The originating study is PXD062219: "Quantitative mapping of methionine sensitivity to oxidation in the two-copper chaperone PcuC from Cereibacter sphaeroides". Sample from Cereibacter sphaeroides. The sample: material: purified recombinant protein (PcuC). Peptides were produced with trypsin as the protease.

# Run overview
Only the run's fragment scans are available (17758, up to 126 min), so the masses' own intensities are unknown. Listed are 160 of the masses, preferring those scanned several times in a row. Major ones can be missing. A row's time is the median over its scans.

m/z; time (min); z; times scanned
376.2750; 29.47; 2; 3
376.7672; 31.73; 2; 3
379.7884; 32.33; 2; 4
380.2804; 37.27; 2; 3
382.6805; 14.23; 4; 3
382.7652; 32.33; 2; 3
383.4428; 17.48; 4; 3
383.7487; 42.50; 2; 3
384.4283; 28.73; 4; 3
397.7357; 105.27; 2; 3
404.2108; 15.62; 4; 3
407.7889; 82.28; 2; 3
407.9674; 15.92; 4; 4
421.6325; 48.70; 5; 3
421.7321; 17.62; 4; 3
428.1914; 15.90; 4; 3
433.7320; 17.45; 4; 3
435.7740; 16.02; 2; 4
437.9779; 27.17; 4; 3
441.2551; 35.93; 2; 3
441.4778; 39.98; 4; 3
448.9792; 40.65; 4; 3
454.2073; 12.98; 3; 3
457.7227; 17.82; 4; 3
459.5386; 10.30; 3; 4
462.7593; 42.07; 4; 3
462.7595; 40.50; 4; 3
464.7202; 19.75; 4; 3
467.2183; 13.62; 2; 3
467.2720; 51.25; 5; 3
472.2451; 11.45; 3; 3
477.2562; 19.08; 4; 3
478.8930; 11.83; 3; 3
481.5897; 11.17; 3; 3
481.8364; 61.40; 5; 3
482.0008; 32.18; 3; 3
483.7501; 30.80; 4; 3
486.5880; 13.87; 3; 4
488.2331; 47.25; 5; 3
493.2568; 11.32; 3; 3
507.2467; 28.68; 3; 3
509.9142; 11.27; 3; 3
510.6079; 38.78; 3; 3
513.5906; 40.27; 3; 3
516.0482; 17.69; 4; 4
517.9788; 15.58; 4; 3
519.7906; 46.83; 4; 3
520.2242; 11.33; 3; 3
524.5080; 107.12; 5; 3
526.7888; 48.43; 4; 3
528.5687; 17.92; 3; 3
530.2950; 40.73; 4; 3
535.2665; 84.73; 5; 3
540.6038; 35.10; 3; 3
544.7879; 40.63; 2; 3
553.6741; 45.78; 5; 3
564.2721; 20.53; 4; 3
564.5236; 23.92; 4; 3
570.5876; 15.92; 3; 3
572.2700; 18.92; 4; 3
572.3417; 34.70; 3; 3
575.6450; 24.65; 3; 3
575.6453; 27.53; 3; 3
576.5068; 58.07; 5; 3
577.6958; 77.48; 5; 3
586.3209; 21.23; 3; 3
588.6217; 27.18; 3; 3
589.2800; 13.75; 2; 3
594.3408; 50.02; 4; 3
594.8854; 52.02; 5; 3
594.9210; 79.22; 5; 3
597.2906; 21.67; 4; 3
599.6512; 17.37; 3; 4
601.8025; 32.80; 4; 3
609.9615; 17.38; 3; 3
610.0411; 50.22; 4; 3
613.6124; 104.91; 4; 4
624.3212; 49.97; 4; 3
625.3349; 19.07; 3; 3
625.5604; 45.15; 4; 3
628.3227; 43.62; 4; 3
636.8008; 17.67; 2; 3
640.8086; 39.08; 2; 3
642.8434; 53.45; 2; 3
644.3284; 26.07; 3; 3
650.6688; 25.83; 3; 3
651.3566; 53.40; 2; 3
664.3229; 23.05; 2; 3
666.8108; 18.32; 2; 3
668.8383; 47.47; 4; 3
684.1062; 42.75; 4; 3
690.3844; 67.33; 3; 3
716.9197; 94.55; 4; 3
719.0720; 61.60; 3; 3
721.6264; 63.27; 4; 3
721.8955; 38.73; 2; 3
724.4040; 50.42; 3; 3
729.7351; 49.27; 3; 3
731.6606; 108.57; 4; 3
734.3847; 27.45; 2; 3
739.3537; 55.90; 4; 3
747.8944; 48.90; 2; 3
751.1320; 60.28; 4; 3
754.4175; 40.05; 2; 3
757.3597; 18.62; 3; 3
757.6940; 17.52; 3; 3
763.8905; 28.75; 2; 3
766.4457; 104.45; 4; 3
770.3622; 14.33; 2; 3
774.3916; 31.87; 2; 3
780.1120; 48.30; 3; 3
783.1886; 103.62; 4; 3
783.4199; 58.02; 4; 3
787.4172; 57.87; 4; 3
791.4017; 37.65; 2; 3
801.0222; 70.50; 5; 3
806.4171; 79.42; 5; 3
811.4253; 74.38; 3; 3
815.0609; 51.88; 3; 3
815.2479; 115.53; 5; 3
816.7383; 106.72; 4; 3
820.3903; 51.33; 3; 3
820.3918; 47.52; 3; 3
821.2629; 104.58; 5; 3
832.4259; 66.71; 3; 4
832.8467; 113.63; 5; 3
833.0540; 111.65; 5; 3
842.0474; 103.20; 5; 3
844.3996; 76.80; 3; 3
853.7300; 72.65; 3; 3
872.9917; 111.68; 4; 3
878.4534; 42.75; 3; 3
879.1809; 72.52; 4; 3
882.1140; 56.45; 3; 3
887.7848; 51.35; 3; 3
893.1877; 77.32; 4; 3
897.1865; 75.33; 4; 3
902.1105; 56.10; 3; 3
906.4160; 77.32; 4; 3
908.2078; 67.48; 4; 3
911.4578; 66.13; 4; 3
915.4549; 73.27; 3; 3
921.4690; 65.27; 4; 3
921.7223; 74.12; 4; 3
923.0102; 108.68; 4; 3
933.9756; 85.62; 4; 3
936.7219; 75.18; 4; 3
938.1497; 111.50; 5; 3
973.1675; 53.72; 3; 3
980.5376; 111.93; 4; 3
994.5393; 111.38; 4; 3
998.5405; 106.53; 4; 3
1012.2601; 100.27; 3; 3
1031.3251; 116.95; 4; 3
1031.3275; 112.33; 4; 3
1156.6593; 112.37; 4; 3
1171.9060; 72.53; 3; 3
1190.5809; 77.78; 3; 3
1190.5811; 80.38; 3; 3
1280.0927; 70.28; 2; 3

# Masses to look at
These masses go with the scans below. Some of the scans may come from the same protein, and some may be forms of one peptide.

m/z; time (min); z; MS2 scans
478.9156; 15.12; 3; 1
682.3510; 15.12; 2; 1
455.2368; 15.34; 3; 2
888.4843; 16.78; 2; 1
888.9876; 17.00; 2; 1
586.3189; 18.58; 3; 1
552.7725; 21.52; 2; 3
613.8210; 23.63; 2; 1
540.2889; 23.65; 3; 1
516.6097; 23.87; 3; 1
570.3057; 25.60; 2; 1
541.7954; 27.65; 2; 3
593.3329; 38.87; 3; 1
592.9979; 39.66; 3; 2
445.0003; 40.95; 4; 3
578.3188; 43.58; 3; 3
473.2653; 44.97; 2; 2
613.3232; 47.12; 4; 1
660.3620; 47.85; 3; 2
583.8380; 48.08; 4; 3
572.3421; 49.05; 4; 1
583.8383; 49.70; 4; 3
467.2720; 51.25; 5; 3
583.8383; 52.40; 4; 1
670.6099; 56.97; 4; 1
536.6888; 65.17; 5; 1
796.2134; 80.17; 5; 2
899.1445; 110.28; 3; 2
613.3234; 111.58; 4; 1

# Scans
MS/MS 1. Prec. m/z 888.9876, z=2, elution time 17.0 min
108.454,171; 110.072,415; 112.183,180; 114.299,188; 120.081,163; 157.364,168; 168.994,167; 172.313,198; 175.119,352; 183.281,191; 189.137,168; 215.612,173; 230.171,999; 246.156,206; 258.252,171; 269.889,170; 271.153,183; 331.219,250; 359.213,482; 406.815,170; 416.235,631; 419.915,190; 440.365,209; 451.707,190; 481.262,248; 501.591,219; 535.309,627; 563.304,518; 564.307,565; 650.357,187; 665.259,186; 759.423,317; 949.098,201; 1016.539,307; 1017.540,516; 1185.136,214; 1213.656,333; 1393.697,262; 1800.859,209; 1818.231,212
Fragment annotation:
| m/z | ion |
|---|---|
| 230.171 | whole tag |
| 416.235 | b2 |
| 535.309 | a3 |
| 564.307 | b3 isotope |
| 563.304 | b3 |
| 1017.540 | y10 isotope |
| 359.213 | b1 |
| 110.072 | imm. H |
| 175.119 | y1 |
| 759.423 | b5 |
| 1016.539 | y10 |
| 331.219 | a1 |
| 246.156 | y2 |
| 120.081 | imm. F |
First choice: (+229.16)-EGFPVPAHGSHALAR with an M+2 precursor - moderate
From: Copper chaperone PCu(A)C (RSP_2017, Q3J4W6), if the peptide is right

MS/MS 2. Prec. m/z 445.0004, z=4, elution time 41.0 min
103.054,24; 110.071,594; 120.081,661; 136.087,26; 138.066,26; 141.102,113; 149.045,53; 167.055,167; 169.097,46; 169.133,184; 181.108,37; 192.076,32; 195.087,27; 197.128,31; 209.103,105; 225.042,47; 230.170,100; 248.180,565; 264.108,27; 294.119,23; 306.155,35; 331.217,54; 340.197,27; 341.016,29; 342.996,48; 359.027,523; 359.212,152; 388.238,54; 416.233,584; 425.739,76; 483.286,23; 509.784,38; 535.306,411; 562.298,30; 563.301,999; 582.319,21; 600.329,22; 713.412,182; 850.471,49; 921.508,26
Fragment annotation: none
First choice: unassigned

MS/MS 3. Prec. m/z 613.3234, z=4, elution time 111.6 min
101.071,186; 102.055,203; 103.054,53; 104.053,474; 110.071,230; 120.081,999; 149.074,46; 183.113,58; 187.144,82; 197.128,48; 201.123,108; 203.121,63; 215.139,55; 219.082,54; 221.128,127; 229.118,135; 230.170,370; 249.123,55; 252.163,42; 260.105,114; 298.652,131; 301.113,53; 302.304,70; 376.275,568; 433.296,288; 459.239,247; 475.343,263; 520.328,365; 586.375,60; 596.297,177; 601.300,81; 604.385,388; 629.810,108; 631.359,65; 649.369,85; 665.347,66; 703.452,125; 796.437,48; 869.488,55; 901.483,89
Fragment annotation:
| m/z | ion |
|---|---|
| 376.275 | y1 |
| 104.053 | imm. M |
| 604.385 | y3 |
| 230.170 | whole tag |
| 475.343 | y2 |
| 110.071 | imm. H |
| 102.055 | imm. E |
| 101.071 | imm. Q |
| 229.118 | b2 |
| 703.452 | y4 |
| 201.123 | a2 |
| 629.810 | b12^2 |
| 901.483 | b8 |
| 601.300 | b11^2 |
| 586.375 | y3-18 |
| 301.113 | int. GQD |
First choice: VELHTHLAGQDGVMQMVEVK(+229.16) - strong
From: Copper chaperone PCu(A)C (RSP_2017, Q3J4W6)

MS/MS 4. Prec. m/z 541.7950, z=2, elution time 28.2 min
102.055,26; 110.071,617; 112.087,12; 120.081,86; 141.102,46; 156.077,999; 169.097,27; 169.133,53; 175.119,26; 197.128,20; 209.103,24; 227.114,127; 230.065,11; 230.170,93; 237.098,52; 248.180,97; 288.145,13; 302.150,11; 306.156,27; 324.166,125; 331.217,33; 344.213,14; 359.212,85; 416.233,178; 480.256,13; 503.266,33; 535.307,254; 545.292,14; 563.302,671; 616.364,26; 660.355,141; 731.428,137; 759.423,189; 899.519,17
Fragment annotation:
| m/z | ion |
|---|---|
| 156.077 | y1 |
| 563.302 | b3 |
| 110.071 | imm. H |
| 535.307 | a3 |
| 759.423 | b5 |
| 416.233 | b2 |
| 660.355 | b4 |
| 731.428 | a5 |
| 227.114 | y2 |
| 324.166 | y3 |
| 230.170 | whole tag |
| 120.081 | imm. F |
| 359.212 | b1 |
| 169.133 | int. PV-28 |
| 141.102 | int. PA-28 |
| 331.217 | a1 |
| 306.156 | y3-18 |
| 169.097 | int. PA |
| 102.055 | imm. E |
| 209.103 | y2-18 |
| 197.128 | int. PV |
| 545.292 | b3-18 |
| 302.150 | int. GFP |
First choice: (+229.16)-EGFPVPAH - very strong
From: Copper chaperone PCu(A)C (RSP_2017, Q3J4W6)

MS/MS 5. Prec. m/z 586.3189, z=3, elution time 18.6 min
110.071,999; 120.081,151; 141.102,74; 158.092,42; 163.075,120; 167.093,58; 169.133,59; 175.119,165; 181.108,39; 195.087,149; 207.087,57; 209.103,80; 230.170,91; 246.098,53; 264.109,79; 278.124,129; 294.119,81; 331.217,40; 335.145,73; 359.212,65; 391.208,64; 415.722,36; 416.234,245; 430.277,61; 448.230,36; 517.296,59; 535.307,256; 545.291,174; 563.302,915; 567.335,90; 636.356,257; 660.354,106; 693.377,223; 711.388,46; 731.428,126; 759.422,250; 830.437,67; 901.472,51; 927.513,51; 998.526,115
Relative to scan 4, the neutral mass is about 674.36 Da heavier. Shared peaks include scan 4's b1, b2, b3, b4 and b5. Moved by the same mass: scan 4's y1 to 830.437 (y8 here), y2 to 901.472 (y9 here), y3 to 998.526 (y10 here).
Fragment annotation:
| m/z | ion |
|---|---|
| 110.071 | imm. H |
| 563.302 | b3 |
| 636.356 | y6 |
| 535.307 | a3 |
| 759.422 | b5 |
| 416.234 | b2 |
| 693.377 | y7 |
| 545.291 | b3-18 |
| 175.119 | y1 |
| 120.081 | imm. F |
| 195.087 | int. HG |
| 278.124 | int. S(-18.01)HA |
| 731.428 | a5 |
| 998.526 | y10 |
| 660.354 | b4 |
| 230.170 | whole tag |
| 567.335 | y5 |
| 209.103 | int. AH |
| 264.109 | int. HGS(-18.01) |
| 335.145 | int. AHGS(-18.01) |
| 830.437 | y8 |
| 359.212 | b1 |
| 391.208 | int. S(-18.01)HAL |
| 430.277 | y4 |
| 167.093 | int. HG-28 |
| 207.087 | int. S(-18.01)H |
| 246.098 | int. HGS(-18.01)-18 |
| 901.472 | y9 |
| 927.513 | b7 |
| 158.092 | y1-17 |
| 331.217 | a1 |
| 181.108 | int. AH-28 |
| 415.722 | y8^2 |
First choice: (+229.16)-EGFPVPAHGS(-18.01)HALAR - strong
From: Copper chaperone PCu(A)C (RSP_2017, Q3J4W6)

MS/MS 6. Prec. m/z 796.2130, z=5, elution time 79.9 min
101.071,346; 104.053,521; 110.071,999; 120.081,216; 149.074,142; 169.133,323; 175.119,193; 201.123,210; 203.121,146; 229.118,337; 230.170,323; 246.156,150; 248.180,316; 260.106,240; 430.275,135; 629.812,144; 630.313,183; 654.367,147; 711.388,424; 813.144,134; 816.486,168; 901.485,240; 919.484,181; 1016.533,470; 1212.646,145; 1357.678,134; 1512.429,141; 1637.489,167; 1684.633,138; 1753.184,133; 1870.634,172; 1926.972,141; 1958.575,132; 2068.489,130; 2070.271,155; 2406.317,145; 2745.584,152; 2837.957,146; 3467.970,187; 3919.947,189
Compared with scan 3, this peptide measures about 1526.76 Da heavier. Recurring here: scan 3's b2, b8 and b12^2.
Fragment annotation:
| m/z | ion |
|---|---|
| 110.071 | imm. H |
| 104.053 | imm. M |
| 1016.533 | y10 |
| 711.388 | y7 |
| 101.071 | imm. Q |
| 229.118 | b2 |
| 230.170 | whole tag |
| 901.485 | b8 |
| 260.106 | int. MQ |
| 120.081 | imm. F |
| 201.123 | a2 |
| 175.119 | y1 |
| 630.313 | b12^2 isotope |
| 919.484 | y9 |
| 246.156 | y2 |
| 654.367 | y6 |
| 1212.646 | y12 |
| 629.812 | b12^2 |
| 430.275 | y4 |
| 1357.678 | b13 |
First choice: VELHTHLAGQDGVMQMVEVK(+229.16)EGFPVPAHGSHALAR - strong
From: Copper chaperone PCu(A)C (RSP_2017, Q3J4W6)

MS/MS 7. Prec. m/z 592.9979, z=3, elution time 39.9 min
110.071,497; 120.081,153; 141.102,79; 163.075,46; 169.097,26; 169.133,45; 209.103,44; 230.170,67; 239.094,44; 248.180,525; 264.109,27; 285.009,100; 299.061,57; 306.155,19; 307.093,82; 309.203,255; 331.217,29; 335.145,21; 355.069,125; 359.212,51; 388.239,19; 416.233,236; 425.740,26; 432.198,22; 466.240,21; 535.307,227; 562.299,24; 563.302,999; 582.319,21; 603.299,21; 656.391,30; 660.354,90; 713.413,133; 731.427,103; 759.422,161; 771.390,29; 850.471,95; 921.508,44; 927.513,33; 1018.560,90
Fragment annotation: none
First choice: no peptide assigned

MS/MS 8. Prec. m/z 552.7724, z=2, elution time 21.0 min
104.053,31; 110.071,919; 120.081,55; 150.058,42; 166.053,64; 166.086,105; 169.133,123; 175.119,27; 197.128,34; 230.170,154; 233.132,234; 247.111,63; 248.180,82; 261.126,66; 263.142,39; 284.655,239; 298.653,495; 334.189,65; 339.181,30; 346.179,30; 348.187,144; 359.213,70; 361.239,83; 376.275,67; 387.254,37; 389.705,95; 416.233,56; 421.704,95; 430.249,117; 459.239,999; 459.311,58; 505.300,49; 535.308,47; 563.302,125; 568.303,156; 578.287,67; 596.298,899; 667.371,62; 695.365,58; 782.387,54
Fragment annotation:
| m/z | ion |
|---|---|
| 459.239 | b3 |
| 110.071 | imm. H |
| 596.298 | b4 |
| 298.653 | b4^2 |
| 233.132 | int. M(+15.99)L-28 |
| 568.303 | a4 |
| 230.170 | whole tag |
| 348.187 | b5^2 |
| 421.704 | b6^2 |
| 578.287 | b4-18 |
| 261.126 | int. M(+15.99)L |
| 247.111 | int. VM(+15.99) |
| 667.371 | a5 |
| 695.365 | b5 |
| 150.058 | y1 |
| 263.142 | y2 |
| 104.053 | imm. M |
| 346.179 | y3-64 |
| 339.181 | b5-18^2 |
First choice: (+229.16)-GGDHVM(+15.99)LM - strong
From: Copper chaperone PCu(A)C (RSP_2017, Q3J4W6)

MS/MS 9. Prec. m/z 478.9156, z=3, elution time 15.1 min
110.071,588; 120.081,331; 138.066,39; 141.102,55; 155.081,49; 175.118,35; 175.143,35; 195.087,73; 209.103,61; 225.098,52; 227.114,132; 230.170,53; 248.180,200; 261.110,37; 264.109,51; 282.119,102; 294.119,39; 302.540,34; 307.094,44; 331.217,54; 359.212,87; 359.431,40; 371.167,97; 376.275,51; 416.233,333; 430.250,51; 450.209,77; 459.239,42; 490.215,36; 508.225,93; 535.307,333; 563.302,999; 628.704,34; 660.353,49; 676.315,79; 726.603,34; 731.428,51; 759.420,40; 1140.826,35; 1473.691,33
Relative to scan 4, the neutral mass is about 352.15 Da heavier. The peaks in common include that scan's b1, b2, b3, b4 and b5. Shifted by that mass: that scan's y1 to 508.225 (y5 here), y3 to 676.315 (y7 here).
Fragment annotation:
| m/z | ion |
|---|---|
| 563.302 | b3 |
| 110.071 | imm. H |
| 416.233 | b2 |
| 535.307 | a3 |
| 120.081 | imm. F |
| 227.114 | y2 |
| 282.119 | int. HGS |
| 371.167 | y4 |
| 508.225 | y5 |
| 359.212 | b1 |
| 676.315 | y7 |
| 450.209 | int. PAHGS |
| 195.087 | int. HG |
| 209.103 | y2-18 |
| 331.217 | a1 |
| 230.170 | whole tag |
| 225.098 | int. SH |
| 264.109 | int. HGS-18 |
| 731.428 | a5 |
| 660.353 | b4 |
| 759.420 | b5 |
| 490.215 | y5-18 |
First choice: (+229.16)-EGFPVPAHGSHA - very strong
From: Copper chaperone PCu(A)C (RSP_2017, Q3J4W6)

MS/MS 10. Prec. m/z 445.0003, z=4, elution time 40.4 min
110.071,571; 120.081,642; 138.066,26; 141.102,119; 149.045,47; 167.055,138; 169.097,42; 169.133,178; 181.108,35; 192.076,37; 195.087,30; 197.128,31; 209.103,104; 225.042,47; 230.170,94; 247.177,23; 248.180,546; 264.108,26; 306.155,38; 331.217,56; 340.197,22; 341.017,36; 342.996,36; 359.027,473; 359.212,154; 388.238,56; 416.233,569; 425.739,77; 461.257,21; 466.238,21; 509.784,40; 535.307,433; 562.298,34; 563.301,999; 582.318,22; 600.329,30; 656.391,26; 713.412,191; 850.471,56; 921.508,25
Fragment annotation: none
First choice: not identified

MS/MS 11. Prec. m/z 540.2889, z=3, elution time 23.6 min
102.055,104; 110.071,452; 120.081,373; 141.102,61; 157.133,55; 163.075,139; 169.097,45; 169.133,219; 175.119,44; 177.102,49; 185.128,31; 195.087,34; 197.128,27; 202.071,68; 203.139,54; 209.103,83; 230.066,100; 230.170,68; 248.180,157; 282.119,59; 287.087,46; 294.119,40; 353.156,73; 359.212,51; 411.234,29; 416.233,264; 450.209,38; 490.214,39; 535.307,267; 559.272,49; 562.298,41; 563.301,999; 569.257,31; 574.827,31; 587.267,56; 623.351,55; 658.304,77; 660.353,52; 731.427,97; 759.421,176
Relative to scan 9, the neutral mass is about 184.12 Da heavier. The peaks in common include that scan's b1, b2, b3, b4 and b5. Shifted by that mass: that scan's y2 to 411.234 (y4 here).
Fragment annotation:
| m/z | ion |
|---|---|
| 563.301 | b3 |
| 110.071 | imm. H |
| 120.081 | imm. F |
| 535.307 | a3 |
| 416.233 | b2 |
| 169.133 | int. PV-28 |
| 759.421 | b5 |
| 102.055 | imm. E |
| 731.427 | a5 |
| 209.103 | int. AH |
| 353.156 | int. AHGS |
| 230.170 | whole tag |
| 141.102 | int. PA-28 |
| 282.119 | int. HGS |
| 587.267 | int. PAHGSH |
| 203.139 | y2 |
| 660.353 | b4 |
| 359.212 | b1 |
| 169.097 | int. PA |
| 450.209 | int. PAHGS |
| 195.087 | int. HG |
| 185.128 | y2-18 |
| 411.234 | y4 |
| 197.128 | int. PV |
First choice: (+229.16)-EGFPVPAHGSHALA - very strong
From: Copper chaperone PCu(A)C (RSP_2017, Q3J4W6)

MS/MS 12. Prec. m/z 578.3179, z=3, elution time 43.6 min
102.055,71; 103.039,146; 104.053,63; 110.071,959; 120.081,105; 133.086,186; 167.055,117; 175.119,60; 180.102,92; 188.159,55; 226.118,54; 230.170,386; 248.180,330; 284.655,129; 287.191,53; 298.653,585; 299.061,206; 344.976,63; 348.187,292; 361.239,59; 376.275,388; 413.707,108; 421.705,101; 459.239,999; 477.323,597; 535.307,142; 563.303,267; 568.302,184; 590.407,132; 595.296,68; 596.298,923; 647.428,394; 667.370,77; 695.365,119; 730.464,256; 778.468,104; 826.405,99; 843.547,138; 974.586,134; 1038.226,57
Compared with scan 8, the neutral mass is about 628.40 Da heavier. Recurring here: scan 8's b3, b4, b4^2, b5, b5^2 and b6^2. Moved by the same mass: scan 8's y1 to 778.468 (y5 here).
Fragment annotation:
| m/z | ion |
|---|---|
| 459.239 | b3 |
| 110.071 | imm. H |
| 596.298 | b4 |
| 477.323 | y2 |
| 298.653 | b4^2 |
| 647.428 | y4 |
| 376.275 | y1 |
| 230.170 | whole tag |
| 348.187 | b5^2 |
| 568.302 | a4 |
| 974.586 | y7-64 |
| 590.407 | y3 |
| 695.365 | b5 |
| 778.468 | y5 |
| 421.705 | b6^2 |
| 667.370 | a5 |
| 104.053 | imm. M |
| 287.191 | b1 |
First choice: (+229.16)-GGDHVM(+15.99)LMGLTK(+229.16) - weak; else (+229.16)-GGDHVMLM(+15.99)GLTK(+229.16) - very weak
The doubt is over which residue is modified.
From: Copper chaperone PCu(A)C (RSP_2017, Q3J4W6)

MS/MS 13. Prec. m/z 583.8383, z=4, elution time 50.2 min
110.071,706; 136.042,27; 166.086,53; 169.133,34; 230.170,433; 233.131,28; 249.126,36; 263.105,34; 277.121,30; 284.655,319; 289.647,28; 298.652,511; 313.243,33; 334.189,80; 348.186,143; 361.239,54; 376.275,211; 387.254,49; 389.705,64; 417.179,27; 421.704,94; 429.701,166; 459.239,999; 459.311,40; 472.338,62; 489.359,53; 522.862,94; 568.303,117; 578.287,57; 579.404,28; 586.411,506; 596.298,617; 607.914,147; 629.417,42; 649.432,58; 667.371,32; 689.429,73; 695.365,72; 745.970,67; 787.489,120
Compared with scan 8, the neutral mass is about 1227.79 Da heavier. Shared peaks include that scan's b3, b4, b4^2, b5, b5^2 and b6^2.
Fragment annotation:
| m/z | ion |
|---|---|
| 459.239 | b3 |
| 110.071 | imm. H |
| 596.298 | b4 |
| 298.652 | b4^2 |
| 586.411 | y3 |
| 230.170 | whole tag |
| 376.275 | y1 |
| 607.914 | y7^2 |
| 348.186 | b5^2 |
| 568.303 | a4 |
| 421.704 | b6^2 |
| 522.862 | y5^2 |
| 689.429 | y8^2 |
| 695.365 | b5 |
| 745.970 | y9^2 |
| 472.338 | y4^2 |
| 578.287 | b4-18 |
| 489.359 | y2 |
| 629.417 | int. GLTK(+229.16) |
| 459.311 | int. TK(+229.16) |
| 249.126 | int. LM(+31.99)-28 |
| 667.371 | a5 |
| 277.121 | int. LM(+31.99) |
| 289.647 | b4-18^2 |
| 579.404 | y6^2 |
First choice: (+229.16)-GGDHVM(+15.99)LM(+31.99)GLTK(+229.16)PLK(+229.16) - strong
From: Copper chaperone PCu(A)C (RSP_2017, Q3J4W6)

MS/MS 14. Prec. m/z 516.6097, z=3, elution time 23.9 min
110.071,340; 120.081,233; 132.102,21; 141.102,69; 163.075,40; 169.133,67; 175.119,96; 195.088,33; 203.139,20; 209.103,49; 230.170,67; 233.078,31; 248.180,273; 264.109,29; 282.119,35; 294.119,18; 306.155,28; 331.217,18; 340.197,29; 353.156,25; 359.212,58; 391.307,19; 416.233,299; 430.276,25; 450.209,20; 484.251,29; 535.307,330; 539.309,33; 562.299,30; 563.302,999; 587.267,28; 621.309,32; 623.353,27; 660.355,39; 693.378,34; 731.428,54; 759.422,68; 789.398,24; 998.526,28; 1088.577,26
Against scan 11, this peptide measures about 71.04 Da lighter. Shared peaks include scan 11's b1, b2, b3, b4 and b5. Moved by the same mass: that scan's y2 to 132.102 (y1 here), y4 to 340.197 (y3 here).
Fragment annotation:
| m/z | ion |
|---|---|
| 563.302 | b3 |
| 110.071 | imm. H |
| 535.307 | a3 |
| 416.233 | b2 |
| 120.081 | imm. F |
| 759.422 | b5 |
| 230.170 | whole tag |
| 359.212 | b1 |
| 731.428 | a5 |
| 209.103 | int. AH |
| 660.355 | b4 |
| 282.119 | int. HGS |
| 195.088 | int. HG |
| 621.309 | y6 |
| 340.197 | y3 |
| 484.251 | y5 |
| 264.109 | int. HGS-18 |
| 306.155 | int. PAH |
| 587.267 | int. PAHGSH |
| 353.156 | int. AHGS |
| 789.398 | y8 |
| 132.102 | y1 |
| 203.139 | y2 |
| 450.209 | int. PAHGS |
| 331.217 | a1 |
First choice: (+229.16)-EGFPVPAHGSHAL - very strong
From: Copper chaperone PCu(A)C (RSP_2017, Q3J4W6)

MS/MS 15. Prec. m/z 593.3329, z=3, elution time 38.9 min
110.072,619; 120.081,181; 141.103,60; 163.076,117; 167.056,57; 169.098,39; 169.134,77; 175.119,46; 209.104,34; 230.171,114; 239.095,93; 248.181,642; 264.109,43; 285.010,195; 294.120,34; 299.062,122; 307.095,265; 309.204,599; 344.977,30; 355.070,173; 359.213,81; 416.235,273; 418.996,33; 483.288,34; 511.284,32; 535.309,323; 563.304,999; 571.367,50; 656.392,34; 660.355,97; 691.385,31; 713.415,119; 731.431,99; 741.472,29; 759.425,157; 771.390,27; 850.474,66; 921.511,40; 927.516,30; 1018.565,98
Fragment annotation:
| m/z | ion |
|---|---|
| 563.304 | b3 |
| 110.072 | imm. H |
| 535.309 | a3 |
| 416.235 | b2 |
| 120.081 | imm. F |
| 759.425 | b5 |
| 230.171 | whole tag |
| 731.431 | a5 |
| 660.355 | b4 |
| 359.213 | b1 |
| 141.103 | int. PA-28 |
| 175.119 | y1 |
| 169.098 | int. PA |
| 209.104 | int. AH |
| 927.516 | b7 |
First choice: (+229.16)-EGFPVPAHGSHALAR with an M+3 precursor - strong
From: Copper chaperone PCu(A)C (RSP_2017, Q3J4W6)

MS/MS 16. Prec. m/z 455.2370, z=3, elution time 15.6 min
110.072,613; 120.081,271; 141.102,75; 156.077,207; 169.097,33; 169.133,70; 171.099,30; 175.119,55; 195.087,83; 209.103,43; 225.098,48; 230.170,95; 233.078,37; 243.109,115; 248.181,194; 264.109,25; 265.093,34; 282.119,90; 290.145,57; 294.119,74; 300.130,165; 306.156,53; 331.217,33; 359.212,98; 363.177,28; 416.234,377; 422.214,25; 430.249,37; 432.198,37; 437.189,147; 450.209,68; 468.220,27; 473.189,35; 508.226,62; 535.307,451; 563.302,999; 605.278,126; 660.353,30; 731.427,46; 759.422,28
Compared with scan 9, this peptide measures about 71.04 Da lighter. The peaks in common include that scan's b1, b2, b3, b4 and b5. Moved by the same mass: that scan's y2 to 156.077 (y1 here), y4 to 300.130 (y3 here), y5 to 437.189 (y4 here), y7 to 605.278 (y6 here).
Fragment annotation:
| m/z | ion |
|---|---|
| 563.302 | b3 |
| 110.072 | imm. H |
| 535.307 | a3 |
| 416.234 | b2 |
| 120.081 | imm. F |
| 156.077 | y1 |
| 300.130 | y3 |
| 437.189 | y4 |
| 605.278 | y6 |
| 243.109 | y2 |
| 359.212 | b1 |
| 230.170 | whole tag |
| 282.119 | y3-18 |
| 195.087 | int. HG |
| 141.102 | int. PA-28 |
| 450.209 | int. PAHGS |
| 508.226 | y5 |
| 306.156 | int. PAH |
| 225.098 | y2-18 |
| 731.427 | a5 |
| 209.103 | int. AH |
| 169.097 | int. PA |
| 331.217 | a1 |
| 660.353 | b4 |
| 363.177 | int. PAHG |
| 759.422 | b5 |
First choice: (+229.16)-EGFPVPAHGSH - very strong
From: Copper chaperone PCu(A)C (RSP_2017, Q3J4W6)

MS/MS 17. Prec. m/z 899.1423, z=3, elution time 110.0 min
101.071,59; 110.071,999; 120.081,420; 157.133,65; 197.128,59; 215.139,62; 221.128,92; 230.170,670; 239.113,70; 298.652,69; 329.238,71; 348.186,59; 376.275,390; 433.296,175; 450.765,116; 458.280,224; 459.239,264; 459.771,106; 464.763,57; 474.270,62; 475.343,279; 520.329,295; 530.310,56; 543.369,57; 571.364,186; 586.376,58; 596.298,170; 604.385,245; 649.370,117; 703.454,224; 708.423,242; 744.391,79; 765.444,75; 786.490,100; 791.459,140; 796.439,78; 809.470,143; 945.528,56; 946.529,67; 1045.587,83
Against scan 3, the neutral mass is about 245.14 Da heavier. Recurring here: that scan's y1, y2, y3 and y4.
Fragment annotation:
| m/z | ion |
|---|---|
| 110.071 | imm. H |
| 230.170 | whole tag |
| 376.275 | y1 |
| 475.343 | y2 |
| 604.385 | y3 |
| 708.423 | b4 |
| 458.280 | b2 |
| 703.454 | y4 |
| 571.364 | b3 |
| 809.470 | b5 |
| 791.459 | b5-18 |
| 649.370 | b10-18^2 |
| 1045.587 | y7-64 |
| 744.391 | b12^2 |
| 329.238 | b1 |
| 239.113 | int. HT |
| 946.529 | b6 |
| 101.071 | imm. Q |
| 586.376 | y3-18 |
| 464.763 | b6-18^2 |
| 543.369 | a3 |
| 530.310 | b7^2 |
| 945.528 | y6-17 |
First choice: (+229.16)-VELHTHLAGQDGVM(+15.99)QMVEVK(+229.16) - moderate; else (+229.16)-VELHTHLAGQDGVMQM(+15.99)VEVK(+229.16) - very weak
The doubt is over which residue is modified.
From: Copper chaperone PCu(A)C (RSP_2017, Q3J4W6)

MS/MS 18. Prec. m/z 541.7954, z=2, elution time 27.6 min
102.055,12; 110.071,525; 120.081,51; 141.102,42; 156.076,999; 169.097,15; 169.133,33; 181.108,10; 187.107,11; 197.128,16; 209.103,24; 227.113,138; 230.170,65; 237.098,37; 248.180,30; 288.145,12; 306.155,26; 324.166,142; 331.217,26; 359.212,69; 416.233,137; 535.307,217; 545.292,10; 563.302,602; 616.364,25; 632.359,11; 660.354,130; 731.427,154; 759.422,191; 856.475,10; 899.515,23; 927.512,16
Same precursor as scan 4. Recurring here: that scan's b1, b2, b3, b4, b5, y1, y2 and y3.
Fragment annotation:
| m/z | ion |
|---|---|
| 156.076 | y1 |
| 563.302 | b3 |
| 110.071 | imm. H |
| 535.307 | a3 |
| 759.422 | b5 |
| 731.427 | a5 |
| 324.166 | y3 |
| 227.113 | y2 |
| 416.233 | b2 |
| 660.354 | b4 |
| 359.212 | b1 |
| 230.170 | whole tag |
| 120.081 | imm. F |
| 141.102 | int. PA-28 |
| 169.133 | int. PV-28 |
| 331.217 | a1 |
| 306.155 | y3-18 |
| 209.103 | y2-18 |
| 899.515 | a7 |
| 927.512 | b7 |
| 197.128 | int. PV |
| 169.097 | int. PA |
| 102.055 | imm. E |
| 632.359 | a4 |
| 545.292 | b3-18 |
| 856.475 | b6 |
First choice: (+229.16)-EGFPVPAH - very strong
From: Copper chaperone PCu(A)C (RSP_2017, Q3J4W6)

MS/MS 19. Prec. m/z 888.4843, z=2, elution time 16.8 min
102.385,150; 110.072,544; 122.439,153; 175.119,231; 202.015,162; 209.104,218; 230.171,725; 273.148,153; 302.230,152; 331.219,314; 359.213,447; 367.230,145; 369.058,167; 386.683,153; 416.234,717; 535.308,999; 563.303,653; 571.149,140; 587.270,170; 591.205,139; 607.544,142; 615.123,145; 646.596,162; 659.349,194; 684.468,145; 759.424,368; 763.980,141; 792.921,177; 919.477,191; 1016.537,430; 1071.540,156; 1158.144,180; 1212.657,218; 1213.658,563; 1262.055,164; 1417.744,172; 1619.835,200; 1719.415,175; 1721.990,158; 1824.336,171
Fragment annotation:
| m/z | ion |
|---|---|
| 535.308 | a3 |
| 230.171 | whole tag |
| 416.234 | b2 |
| 563.303 | b3 |
| 1213.658 | y12 isotope |
| 110.072 | imm. H |
| 359.213 | b1 |
| 1016.537 | y10 |
| 759.424 | b5 |
| 331.219 | a1 |
| 175.119 | y1 |
| 209.104 | int. AH |
| 1212.657 | y12 |
| 919.477 | y9 |
| 587.270 | int. PAHGSH |
First choice: (+229.16)-EGFPVPAHGSHALAR with an M+1 precursor - moderate
From: Copper chaperone PCu(A)C (RSP_2017, Q3J4W6), if the peptide is right

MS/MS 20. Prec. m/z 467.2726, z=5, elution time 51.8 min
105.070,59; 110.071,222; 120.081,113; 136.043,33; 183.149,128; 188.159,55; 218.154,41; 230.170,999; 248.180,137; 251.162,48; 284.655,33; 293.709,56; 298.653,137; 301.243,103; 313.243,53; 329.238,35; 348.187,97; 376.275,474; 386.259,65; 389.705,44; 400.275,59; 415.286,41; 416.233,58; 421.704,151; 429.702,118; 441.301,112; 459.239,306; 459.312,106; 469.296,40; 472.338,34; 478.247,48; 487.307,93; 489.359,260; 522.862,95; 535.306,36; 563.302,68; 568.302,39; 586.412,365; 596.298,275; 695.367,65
Same neutral mass as scan 13, in a different charge state, but 2 min later. A modification may sit on another residue here, which would move the fragments between the two sites. The peaks in common include scan 13's b4^2, b5, b5^2, y1, y2, y3, y4^2 and y5^2.
Fragment annotation:
| m/z | ion |
|---|---|
| 230.170 | whole tag |
| 376.275 | y1 |
| 586.412 | y3 |
| 459.239 | b3 |
| 596.298 | b4 |
| 489.359 | y2 |
| 110.071 | imm. H |
| 298.653 | b4^2 |
| 429.702 | b6^2 |
| 441.301 | int. TK(+229.16)-18 |
| 459.312 | int. TK(+229.16) |
| 348.187 | b5^2 |
| 522.862 | y5^2 |
| 695.367 | b5 |
| 293.709 | y3^2 |
| 568.302 | a4 |
| 472.338 | y4^2 |
First choice: (+229.16)-GGDHVM(+31.99)LM(+15.99)GLTK(+229.16)PLK(+229.16) - strong
From: Copper chaperone PCu(A)C (RSP_2017, Q3J4W6)

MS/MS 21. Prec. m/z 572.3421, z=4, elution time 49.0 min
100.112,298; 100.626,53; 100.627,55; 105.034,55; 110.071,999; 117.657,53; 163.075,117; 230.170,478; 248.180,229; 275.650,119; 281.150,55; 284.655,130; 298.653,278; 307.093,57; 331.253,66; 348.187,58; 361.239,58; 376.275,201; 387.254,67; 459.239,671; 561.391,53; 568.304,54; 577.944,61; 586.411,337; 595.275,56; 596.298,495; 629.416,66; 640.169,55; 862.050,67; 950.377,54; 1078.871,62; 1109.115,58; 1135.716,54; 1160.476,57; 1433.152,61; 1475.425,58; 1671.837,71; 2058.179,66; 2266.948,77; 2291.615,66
Fragment annotation:
| m/z | ion |
|---|---|
| 110.071 | imm. H |
| 459.239 | b3 |
| 596.298 | b4 |
| 230.170 | whole tag |
| 586.411 | y3 |
| 298.653 | b4^2 |
| 376.275 | y1 |
| 629.416 | int. GLTK(+229.16) |
| 348.187 | b5^2 |
| 568.304 | a4 |
First choice: (+229.16)-GGDHVMLMGLTK(+229.16)PLK(+229.16) with an M+2 precursor - moderate
From: Copper chaperone PCu(A)C (RSP_2017, Q3J4W6), if the peptide is right

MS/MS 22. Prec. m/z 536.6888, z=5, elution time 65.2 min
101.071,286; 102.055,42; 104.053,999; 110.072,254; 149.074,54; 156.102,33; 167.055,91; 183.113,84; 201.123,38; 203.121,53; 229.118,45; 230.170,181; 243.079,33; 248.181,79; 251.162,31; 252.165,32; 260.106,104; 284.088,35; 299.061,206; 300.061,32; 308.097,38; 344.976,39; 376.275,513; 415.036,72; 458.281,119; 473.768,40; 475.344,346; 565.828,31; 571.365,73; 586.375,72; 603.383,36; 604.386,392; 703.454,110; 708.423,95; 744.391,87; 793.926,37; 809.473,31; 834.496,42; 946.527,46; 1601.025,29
Relative to scan 3, the neutral mass is about 229.14 Da heavier. Recurring here: scan 3's y1, y2, y3 and y4. Shifted by that mass, divided by the ion's charge: scan 3's b12^2 to 744.391.
Fragment annotation:
| m/z | ion |
|---|---|
| 104.053 | imm. M |
| 376.275 | y1 |
| 604.386 | y3 |
| 475.344 | y2 |
| 101.071 | imm. Q |
| 110.072 | imm. H |
| 230.170 | whole tag |
| 458.281 | b2 |
| 703.454 | y4 |
| 260.106 | int. MQ |
| 708.423 | b4 |
| 744.391 | b12^2 |
| 571.365 | b3 |
| 586.375 | y3-18 |
| 946.527 | b6 |
| 229.118 | int. VE |
| 102.055 | imm. E |
| 834.496 | y5 |
| 473.768 | b6^2 |
| 201.123 | int. VE-28 |
| 793.926 | b13^2 |
| 809.473 | b5 |
| 565.828 | b8^2 |
First choice: (+229.16)-VELHTHLAGQDGVMQMVEVK(+229.16) - strong
From: Copper chaperone PCu(A)C (RSP_2017, Q3J4W6)

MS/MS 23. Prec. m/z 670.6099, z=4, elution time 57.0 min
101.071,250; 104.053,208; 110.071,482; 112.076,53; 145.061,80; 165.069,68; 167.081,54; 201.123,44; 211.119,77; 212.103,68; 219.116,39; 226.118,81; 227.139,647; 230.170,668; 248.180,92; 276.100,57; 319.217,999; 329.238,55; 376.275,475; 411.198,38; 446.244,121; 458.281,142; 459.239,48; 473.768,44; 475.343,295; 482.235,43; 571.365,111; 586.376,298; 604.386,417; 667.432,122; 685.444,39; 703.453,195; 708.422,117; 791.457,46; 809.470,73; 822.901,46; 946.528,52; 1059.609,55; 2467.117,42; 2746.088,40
The same neutral mass as scan 22, at another charge, but 8 min earlier. The peaks in common include scan 22's b4, b5, b6, b6^2, y1, y2, y3 and y4.
Fragment annotation:
| m/z | ion |
|---|---|
| 230.170 | whole tag |
| 110.071 | imm. H |
| 376.275 | y1 |
| 604.386 | y3 |
| 586.376 | y3-18 |
| 475.343 | y2 |
| 101.071 | imm. Q |
| 104.053 | imm. M |
| 703.453 | y4 |
| 458.281 | b2 |
| 708.422 | b4 |
| 571.365 | b3 |
| 809.470 | b5 |
| 329.238 | b1 |
| 1059.609 | b7 |
| 946.528 | b6 |
| 791.457 | b5-18 |
| 473.768 | b6^2 |
| 685.444 | y4-18 |
First choice: (+229.16)-VELHTHLAGQDGVMQMVEVK(+229.16) - strong
From: Copper chaperone PCu(A)C (RSP_2017, Q3J4W6)

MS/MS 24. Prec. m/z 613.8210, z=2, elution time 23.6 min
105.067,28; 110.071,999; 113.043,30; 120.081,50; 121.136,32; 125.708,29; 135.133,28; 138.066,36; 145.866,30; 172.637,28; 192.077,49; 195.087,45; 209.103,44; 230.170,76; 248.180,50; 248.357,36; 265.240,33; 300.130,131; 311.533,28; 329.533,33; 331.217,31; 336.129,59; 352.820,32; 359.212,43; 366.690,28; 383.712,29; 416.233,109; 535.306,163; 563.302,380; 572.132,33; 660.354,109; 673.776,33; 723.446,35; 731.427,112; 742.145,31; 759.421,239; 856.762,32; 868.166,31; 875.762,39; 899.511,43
Against scan 16, this peptide measures about 137.06 Da lighter. Shared peaks include scan 16's b1, b2, b3, b4 and b5. Moved by the same mass: scan 16's y4 to 300.130 (y3 here).
Fragment annotation:
| m/z | ion |
|---|---|
| 110.071 | imm. H |
| 563.302 | b3 |
| 759.421 | b5 |
| 535.306 | a3 |
| 300.130 | y3 |
| 731.427 | a5 |
| 660.354 | b4 |
| 416.233 | b2 |
| 230.170 | whole tag |
| 120.081 | imm. F |
| 195.087 | int. HG |
| 209.103 | int. AH |
| 359.212 | b1 |
| 331.217 | a1 |
First choice: (+229.16)-EGFPVPAHGS - very strong
From: Copper chaperone PCu(A)C (RSP_2017, Q3J4W6)

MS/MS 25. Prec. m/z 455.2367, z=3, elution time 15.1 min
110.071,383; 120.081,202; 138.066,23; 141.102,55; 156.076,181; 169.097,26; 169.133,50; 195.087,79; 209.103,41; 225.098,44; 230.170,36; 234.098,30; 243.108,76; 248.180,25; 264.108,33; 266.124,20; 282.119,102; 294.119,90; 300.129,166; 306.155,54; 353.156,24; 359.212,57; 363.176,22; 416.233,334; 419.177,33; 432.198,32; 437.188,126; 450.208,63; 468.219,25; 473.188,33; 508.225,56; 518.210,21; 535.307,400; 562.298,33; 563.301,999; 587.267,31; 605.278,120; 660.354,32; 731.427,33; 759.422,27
Same precursor as scan 16. Shared peaks include scan 16's b4, b5, y1, y2, y3, y4, y5 and y6.
Fragment annotation:
| m/z | ion |
|---|---|
| 563.301 | b3 |
| 535.307 | a3 |
| 110.071 | imm. H |
| 416.233 | b2 |
| 120.081 | imm. F |
| 156.076 | y1 |
| 300.129 | y3 |
| 437.188 | y4 |
| 605.278 | y6 |
| 282.119 | y3-18 |
| 195.087 | int. HG |
| 243.108 | y2 |
| 450.208 | int. PAHGS |
| 359.212 | b1 |
| 508.225 | y5 |
| 141.102 | int. PA-28 |
| 306.155 | int. PAH |
| 225.098 | y2-18 |
| 209.103 | int. AH |
| 230.170 | whole tag |
| 419.177 | y4-18 |
| 731.427 | a5 |
| 660.354 | b4 |
| 587.267 | y6-18 |
| 759.422 | b5 |
| 169.097 | int. PA |
| 353.156 | int. AHGS |
| 138.066 | y1-18 |
| 363.176 | int. PAHG |
| 266.124 | int. AHG |
First choice: (+229.16)-EGFPVPAHGSH - very strong
From: Copper chaperone PCu(A)C (RSP_2017, Q3J4W6)

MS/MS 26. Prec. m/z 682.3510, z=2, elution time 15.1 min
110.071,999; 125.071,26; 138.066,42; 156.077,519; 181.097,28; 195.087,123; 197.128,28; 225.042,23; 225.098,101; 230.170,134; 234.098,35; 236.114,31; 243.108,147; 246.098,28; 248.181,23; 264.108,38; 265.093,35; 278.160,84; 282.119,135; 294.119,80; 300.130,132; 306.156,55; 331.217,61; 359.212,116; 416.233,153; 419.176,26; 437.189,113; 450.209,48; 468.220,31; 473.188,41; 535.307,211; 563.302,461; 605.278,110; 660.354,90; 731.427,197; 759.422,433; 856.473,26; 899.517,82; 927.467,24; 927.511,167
The same neutral mass as scan 25, at another charge and at about the same time. Recurring here: scan 25's b3, b4, b5, y1, y2, y3, y4 and y6.
Fragment annotation:
| m/z | ion |
|---|---|
| 110.071 | imm. H |
| 156.077 | y1 |
| 563.302 | b3 |
| 759.422 | b5 |
| 535.307 | a3 |
| 731.427 | a5 |
| 927.511 | b7 |
| 416.233 | b2 |
| 243.108 | y2 |
| 282.119 | y3-18 |
| 230.170 | whole tag |
| 300.130 | y3 |
| 195.087 | int. HG |
| 359.212 | b1 |
| 437.189 | y4 |
| 605.278 | y6 |
| 225.098 | y2-18 |
| 660.354 | b4 |
| 899.517 | a7 |
| 331.217 | a1 |
| 306.156 | int. PAH |
| 450.209 | int. PAHGS |
| 138.066 | y1-18 |
| 197.128 | int. PV |
| 856.473 | b6 |
| 419.176 | y4-18 |
First choice: (+229.16)-EGFPVPAHGSH - very strong
From: Copper chaperone PCu(A)C (RSP_2017, Q3J4W6)

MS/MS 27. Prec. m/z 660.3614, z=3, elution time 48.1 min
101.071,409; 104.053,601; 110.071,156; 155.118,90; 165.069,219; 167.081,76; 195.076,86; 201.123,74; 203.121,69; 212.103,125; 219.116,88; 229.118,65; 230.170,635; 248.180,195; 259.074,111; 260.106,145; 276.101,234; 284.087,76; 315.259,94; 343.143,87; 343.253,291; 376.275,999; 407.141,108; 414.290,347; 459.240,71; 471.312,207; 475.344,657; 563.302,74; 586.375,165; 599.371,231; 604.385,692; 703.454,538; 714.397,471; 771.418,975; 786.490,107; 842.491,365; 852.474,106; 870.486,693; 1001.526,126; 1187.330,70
Against scan 3, the neutral mass is about 471.20 Da lighter. The peaks in common include scan 3's y1, y2, y3 and y4.
Fragment annotation:
| m/z | ion |
|---|---|
| 376.275 | y1 |
| 771.418 | b6 |
| 870.486 | b7 |
| 604.385 | y3 |
| 475.344 | y2 |
| 230.170 | whole tag |
| 104.053 | imm. M |
| 703.454 | y4 |
| 714.397 | b5 |
| 101.071 | imm. Q |
| 842.491 | a7 |
| 414.290 | b2 |
| 343.253 | b1 |
| 276.101 | int. QM(+15.99) |
| 599.371 | b4 |
| 471.312 | b3 |
| 586.375 | y3-18 |
| 260.106 | int. MQ |
| 1001.526 | b8 |
| 407.141 | int. MQM(+15.99) |
| 786.490 | y5-64 |
| 852.474 | b7-18 |
| 315.259 | a1 |
| 201.123 | int. VE-28 |
| 229.118 | int. VE |
First choice: (+229.16)-LAGQDGVMQM(+15.99)VEVK(+229.16) - strong
From: Copper chaperone PCu(A)C (RSP_2017, Q3J4W6)

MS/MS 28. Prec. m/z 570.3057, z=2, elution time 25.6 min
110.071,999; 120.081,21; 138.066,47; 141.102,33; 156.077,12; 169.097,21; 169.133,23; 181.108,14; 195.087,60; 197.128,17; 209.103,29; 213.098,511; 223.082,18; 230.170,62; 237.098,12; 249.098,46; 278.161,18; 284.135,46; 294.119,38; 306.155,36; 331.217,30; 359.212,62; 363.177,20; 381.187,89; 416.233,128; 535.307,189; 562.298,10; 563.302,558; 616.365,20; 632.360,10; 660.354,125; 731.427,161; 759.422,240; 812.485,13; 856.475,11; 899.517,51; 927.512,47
Compared with scan 18, the neutral mass is about 57.02 Da heavier. Shared peaks include scan 18's b1, b2, b3, b4, b5, b6 and b7. Shifted by that mass: that scan's y1 to 213.098 (y2 here), y2 to 284.135 (y3 here), y3 to 381.187 (y4 here).
Fragment annotation:
| m/z | ion |
|---|---|
| 110.071 | imm. H |
| 563.302 | b3 |
| 213.098 | y2 |
| 759.422 | b5 |
| 535.307 | a3 |
| 731.427 | a5 |
| 416.233 | b2 |
| 660.354 | b4 |
| 381.187 | y4 |
| 230.170 | whole tag |
| 359.212 | b1 |
| 195.087 | y2-18 |
| 899.517 | a7 |
| 927.512 | b7 |
| 284.135 | y3 |
| 306.155 | int. PAH |
| 141.102 | int. PA-28 |
| 331.217 | a1 |
| 209.103 | int. AH |
| 169.133 | int. PV-28 |
| 169.097 | int. PA |
| 120.081 | imm. F |
| 363.177 | y4-18 |
| 197.128 | int. PV |
| 181.108 | int. AH-28 |
| 856.475 | b6 |
| 632.360 | a4 |
First choice: (+229.16)-EGFPVPAHG - very strong
From: Copper chaperone PCu(A)C (RSP_2017, Q3J4W6)

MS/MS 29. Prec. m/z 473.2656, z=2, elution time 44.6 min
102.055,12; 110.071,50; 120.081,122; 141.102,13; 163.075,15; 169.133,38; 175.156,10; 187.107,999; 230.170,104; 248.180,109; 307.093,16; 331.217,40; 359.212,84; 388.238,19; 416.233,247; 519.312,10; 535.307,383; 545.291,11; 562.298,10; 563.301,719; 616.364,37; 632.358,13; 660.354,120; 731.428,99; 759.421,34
Compared with scan 4, this peptide measures about 137.06 Da lighter. Recurring here: that scan's b1, b2, b3, b4 and b5. Shifted by that mass: scan 4's y3 to 187.107 (y2 here).
Fragment annotation:
| m/z | ion |
|---|---|
| 187.107 | y2 |
| 563.301 | b3 |
| 535.307 | a3 |
| 416.233 | b2 |
| 120.081 | imm. F |
| 660.354 | b4 |
| 230.170 | whole tag |
| 731.428 | a5 |
| 359.212 | b1 |
| 331.217 | a1 |
| 759.421 | b5 |
| 388.238 | a2 |
| 632.358 | a4 |
| 102.055 | imm. E |
| 545.291 | b3-18 |
First choice: (+229.16)-EGFPVPA - strong
From: Copper chaperone PCu(A)C (RSP_2017, Q3J4W6)

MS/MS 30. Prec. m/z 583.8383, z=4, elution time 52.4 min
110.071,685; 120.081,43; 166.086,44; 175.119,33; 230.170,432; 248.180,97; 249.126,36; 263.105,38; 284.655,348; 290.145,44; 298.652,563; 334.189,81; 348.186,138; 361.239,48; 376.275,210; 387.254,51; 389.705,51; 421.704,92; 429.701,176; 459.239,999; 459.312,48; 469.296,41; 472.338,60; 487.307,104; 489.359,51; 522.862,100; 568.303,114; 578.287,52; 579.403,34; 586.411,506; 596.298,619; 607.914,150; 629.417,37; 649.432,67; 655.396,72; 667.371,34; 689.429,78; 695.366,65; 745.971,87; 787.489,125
The same precursor as scan 13, but 2 min later. Recurring here: that scan's y2, y3, y4^2, y5^2, y6^2, y7^2, y8^2 and y9^2.
Fragment annotation:
| m/z | ion |
|---|---|
| 459.239 | b3 |
| 110.071 | imm. H |
| 596.298 | b4 |
| 298.652 | b4^2 |
| 586.411 | y3 |
| 230.170 | whole tag |
| 376.275 | y1 |
| 607.914 | y7^2 |
| 348.186 | b5^2 |
| 568.303 | a4 |
| 522.862 | y5^2 |
| 421.704 | b6^2 |
| 745.971 | y9^2 |
| 689.429 | y8^2 |
| 695.366 | b5 |
| 472.338 | y4^2 |
| 578.287 | b4-18 |
| 489.359 | y2 |
| 459.312 | int. TK(+229.16) |
| 629.417 | int. GLTK(+229.16) |
| 579.403 | y6^2 |
| 667.371 | a5 |
First choice: (+229.16)-GGDHVM(+15.99)LM(+31.99)GLTK(+229.16)PLK(+229.16) - strong
From: Copper chaperone PCu(A)C (RSP_2017, Q3J4W6)

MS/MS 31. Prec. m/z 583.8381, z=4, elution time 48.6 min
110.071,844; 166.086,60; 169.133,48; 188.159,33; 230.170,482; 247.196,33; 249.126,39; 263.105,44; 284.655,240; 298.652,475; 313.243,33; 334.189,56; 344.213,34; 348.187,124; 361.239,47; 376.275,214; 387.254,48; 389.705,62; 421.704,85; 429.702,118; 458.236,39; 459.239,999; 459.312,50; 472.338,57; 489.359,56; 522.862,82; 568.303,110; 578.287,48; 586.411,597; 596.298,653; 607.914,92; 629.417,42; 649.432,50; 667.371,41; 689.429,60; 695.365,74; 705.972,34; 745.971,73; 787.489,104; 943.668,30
The same precursor as scan 13, but 2 min earlier. A modification may sit on another residue here, which would move the fragments between the two sites. The peaks in common include that scan's b5, b5^2, y1, y2, y3, y4^2, y5^2 and y7^2.
Fragment annotation:
| m/z | ion |
|---|---|
| 459.239 | b3 |
| 110.071 | imm. H |
| 596.298 | b4 |
| 586.411 | y3 |
| 230.170 | whole tag |
| 298.652 | b4^2 |
| 376.275 | y1 |
| 348.187 | b5^2 |
| 429.702 | b6^2 |
| 568.303 | a4 |
| 607.914 | y7^2 |
| 522.862 | y5^2 |
| 695.365 | b5 |
| 472.338 | y4^2 |
| 489.359 | y2 |
| 459.312 | int. TK(+229.16) |
| 578.287 | b4-18 |
| 263.105 | int. VM(+31.99) |
| 629.417 | int. GLTK(+229.16) |
| 667.371 | a5 |
| 344.213 | b2 |
| 943.668 | y4 |
First choice: (+229.16)-GGDHVM(+31.99)LM(+15.99)GLTK(+229.16)PLK(+229.16) - strong
From: Copper chaperone PCu(A)C (RSP_2017, Q3J4W6)

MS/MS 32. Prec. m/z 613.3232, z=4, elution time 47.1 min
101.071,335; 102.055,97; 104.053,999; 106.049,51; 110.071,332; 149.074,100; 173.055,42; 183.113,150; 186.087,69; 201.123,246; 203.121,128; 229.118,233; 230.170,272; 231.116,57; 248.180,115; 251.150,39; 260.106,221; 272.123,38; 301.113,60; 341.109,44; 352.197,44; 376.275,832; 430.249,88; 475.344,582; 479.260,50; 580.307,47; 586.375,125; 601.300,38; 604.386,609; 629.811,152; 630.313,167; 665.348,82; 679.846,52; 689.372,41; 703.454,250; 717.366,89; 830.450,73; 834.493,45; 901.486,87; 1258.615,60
Same precursor as scan 3, but 64 min earlier. The peaks in common include that scan's b2, b8, b11^2, b12^2, y1, y2, y3 and y4.
Fragment annotation:
| m/z | ion |
|---|---|
| 104.053 | imm. M |
| 376.275 | y1 |
| 604.386 | y3 |
| 475.344 | y2 |
| 101.071 | imm. Q |
| 110.071 | imm. H |
| 230.170 | whole tag |
| 703.454 | y4 |
| 201.123 | a2 |
| 229.118 | b2 |
| 260.106 | int. MQ |
| 630.313 | b12^2 isotope |
| 629.811 | b12^2 |
| 203.121 | int. VM-28 |
| 586.375 | y3-18 |
| 102.055 | imm. E |
| 717.366 | b6 |
| 901.486 | b8 |
| 830.450 | b7 |
| 186.087 | int. GQ |
| 1258.615 | b12 |
| 301.113 | int. GQD |
| 231.116 | int. VM |
| 479.260 | b4 |
| 580.307 | b5 |
| 834.493 | y5 |
| 352.197 | int. LHT |
| 173.055 | int. DG |
| 689.372 | a6 |
| 251.150 | int. LH |
| 601.300 | b11^2 |
| 272.123 | int. DGV |
First choice: VELHTHLAGQDGVMQMVEVK(+229.16) - very strong
From: Copper chaperone PCu(A)C (RSP_2017, Q3J4W6)

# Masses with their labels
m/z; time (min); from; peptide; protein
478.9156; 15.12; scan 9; (+229.16)-EGFPVPAHGSHA; Copper chaperone PCu(A)C (Q3J4W6)
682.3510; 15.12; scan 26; (+229.16)-EGFPVPAHGSH; Copper chaperone PCu(A)C (Q3J4W6)
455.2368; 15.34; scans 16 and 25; (+229.16)-EGFPVPAHGSH; Copper chaperone PCu(A)C (Q3J4W6)
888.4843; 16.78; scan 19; (+229.16)-EGFPVPAHGSHALAR with an M+1 precursor (uncertain); Copper chaperone PCu(A)C (Q3J4W6), if the peptide is right
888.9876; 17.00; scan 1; (+229.16)-EGFPVPAHGSHALAR with an M+2 precursor (uncertain); Copper chaperone PCu(A)C (Q3J4W6), if the peptide is right
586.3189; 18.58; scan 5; (+229.16)-EGFPVPAHGS(-18.01)HALAR; Copper chaperone PCu(A)C (Q3J4W6)
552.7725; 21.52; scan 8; (+229.16)-GGDHVM(+15.99)LM; Copper chaperone PCu(A)C (Q3J4W6)
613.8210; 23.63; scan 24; (+229.16)-EGFPVPAHGS; Copper chaperone PCu(A)C (Q3J4W6)
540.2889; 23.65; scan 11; (+229.16)-EGFPVPAHGSHALA; Copper chaperone PCu(A)C (Q3J4W6)
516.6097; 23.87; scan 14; (+229.16)-EGFPVPAHGSHAL; Copper chaperone PCu(A)C (Q3J4W6)
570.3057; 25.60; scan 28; (+229.16)-EGFPVPAHG; Copper chaperone PCu(A)C (Q3J4W6)
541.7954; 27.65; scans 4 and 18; (+229.16)-EGFPVPAH; Copper chaperone PCu(A)C (Q3J4W6)
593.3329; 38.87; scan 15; (+229.16)-EGFPVPAHGSHALAR with an M+3 precursor; Copper chaperone PCu(A)C (Q3J4W6)
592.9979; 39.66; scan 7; unknown; -
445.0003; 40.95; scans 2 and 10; unknown; -
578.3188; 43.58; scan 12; (+229.16)-GGDHVM(+15.99)LMGLTK(+229.16) (site uncertain); Copper chaperone PCu(A)C (Q3J4W6)
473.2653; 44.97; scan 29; (+229.16)-EGFPVPA; Copper chaperone PCu(A)C (Q3J4W6)
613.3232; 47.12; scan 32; VELHTHLAGQDGVMQMVEVK(+229.16); Copper chaperone PCu(A)C (Q3J4W6)
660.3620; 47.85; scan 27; (+229.16)-LAGQDGVMQM(+15.99)VEVK(+229.16); Copper chaperone PCu(A)C (Q3J4W6)
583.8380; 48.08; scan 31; (+229.16)-GGDHVM(+31.99)LM(+15.99)GLTK(+229.16)PLK(+229.16); Copper chaperone PCu(A)C (Q3J4W6)
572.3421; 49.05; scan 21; (+229.16)-GGDHVMLMGLTK(+229.16)PLK(+229.16) with an M+2 precursor (uncertain); Copper chaperone PCu(A)C (Q3J4W6), if the peptide is right
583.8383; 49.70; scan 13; (+229.16)-GGDHVM(+15.99)LM(+31.99)GLTK(+229.16)PLK(+229.16); Copper chaperone PCu(A)C (Q3J4W6)
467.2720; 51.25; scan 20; (+229.16)-GGDHVM(+31.99)LM(+15.99)GLTK(+229.16)PLK(+229.16); Copper chaperone PCu(A)C (Q3J4W6)
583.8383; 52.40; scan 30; (+229.16)-GGDHVM(+15.99)LM(+31.99)GLTK(+229.16)PLK(+229.16); Copper chaperone PCu(A)C (Q3J4W6)
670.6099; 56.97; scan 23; (+229.16)-VELHTHLAGQDGVMQMVEVK(+229.16); Copper chaperone PCu(A)C (Q3J4W6)
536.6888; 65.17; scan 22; (+229.16)-VELHTHLAGQDGVMQMVEVK(+229.16); Copper chaperone PCu(A)C (Q3J4W6)
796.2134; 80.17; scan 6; VELHTHLAGQDGVMQMVEVK(+229.16)EGFPVPAHGSHALAR; Copper chaperone PCu(A)C (Q3J4W6)
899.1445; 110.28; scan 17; (+229.16)-VELHTHLAGQDGVM(+15.99)QMVEVK(+229.16) (site uncertain); Copper chaperone PCu(A)C (Q3J4W6)
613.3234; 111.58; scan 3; VELHTHLAGQDGVMQMVEVK(+229.16); Copper chaperone PCu(A)C (Q3J4W6)

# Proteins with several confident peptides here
- Scans 3, 4, 5, 6, 8, 9, 11, 12, 13, 14, 15, 16, 17, 18, 20, 22, 23, 24, 25, 26, 27, 28, 29, 30, 31 and 32: 15 peptides of Copper chaperone PCu(A)C (RSP_2017, Q3J4W6). These scans cover residues 69-118 of its 160 residues. Scans 1, 19 and 21 may belong here too.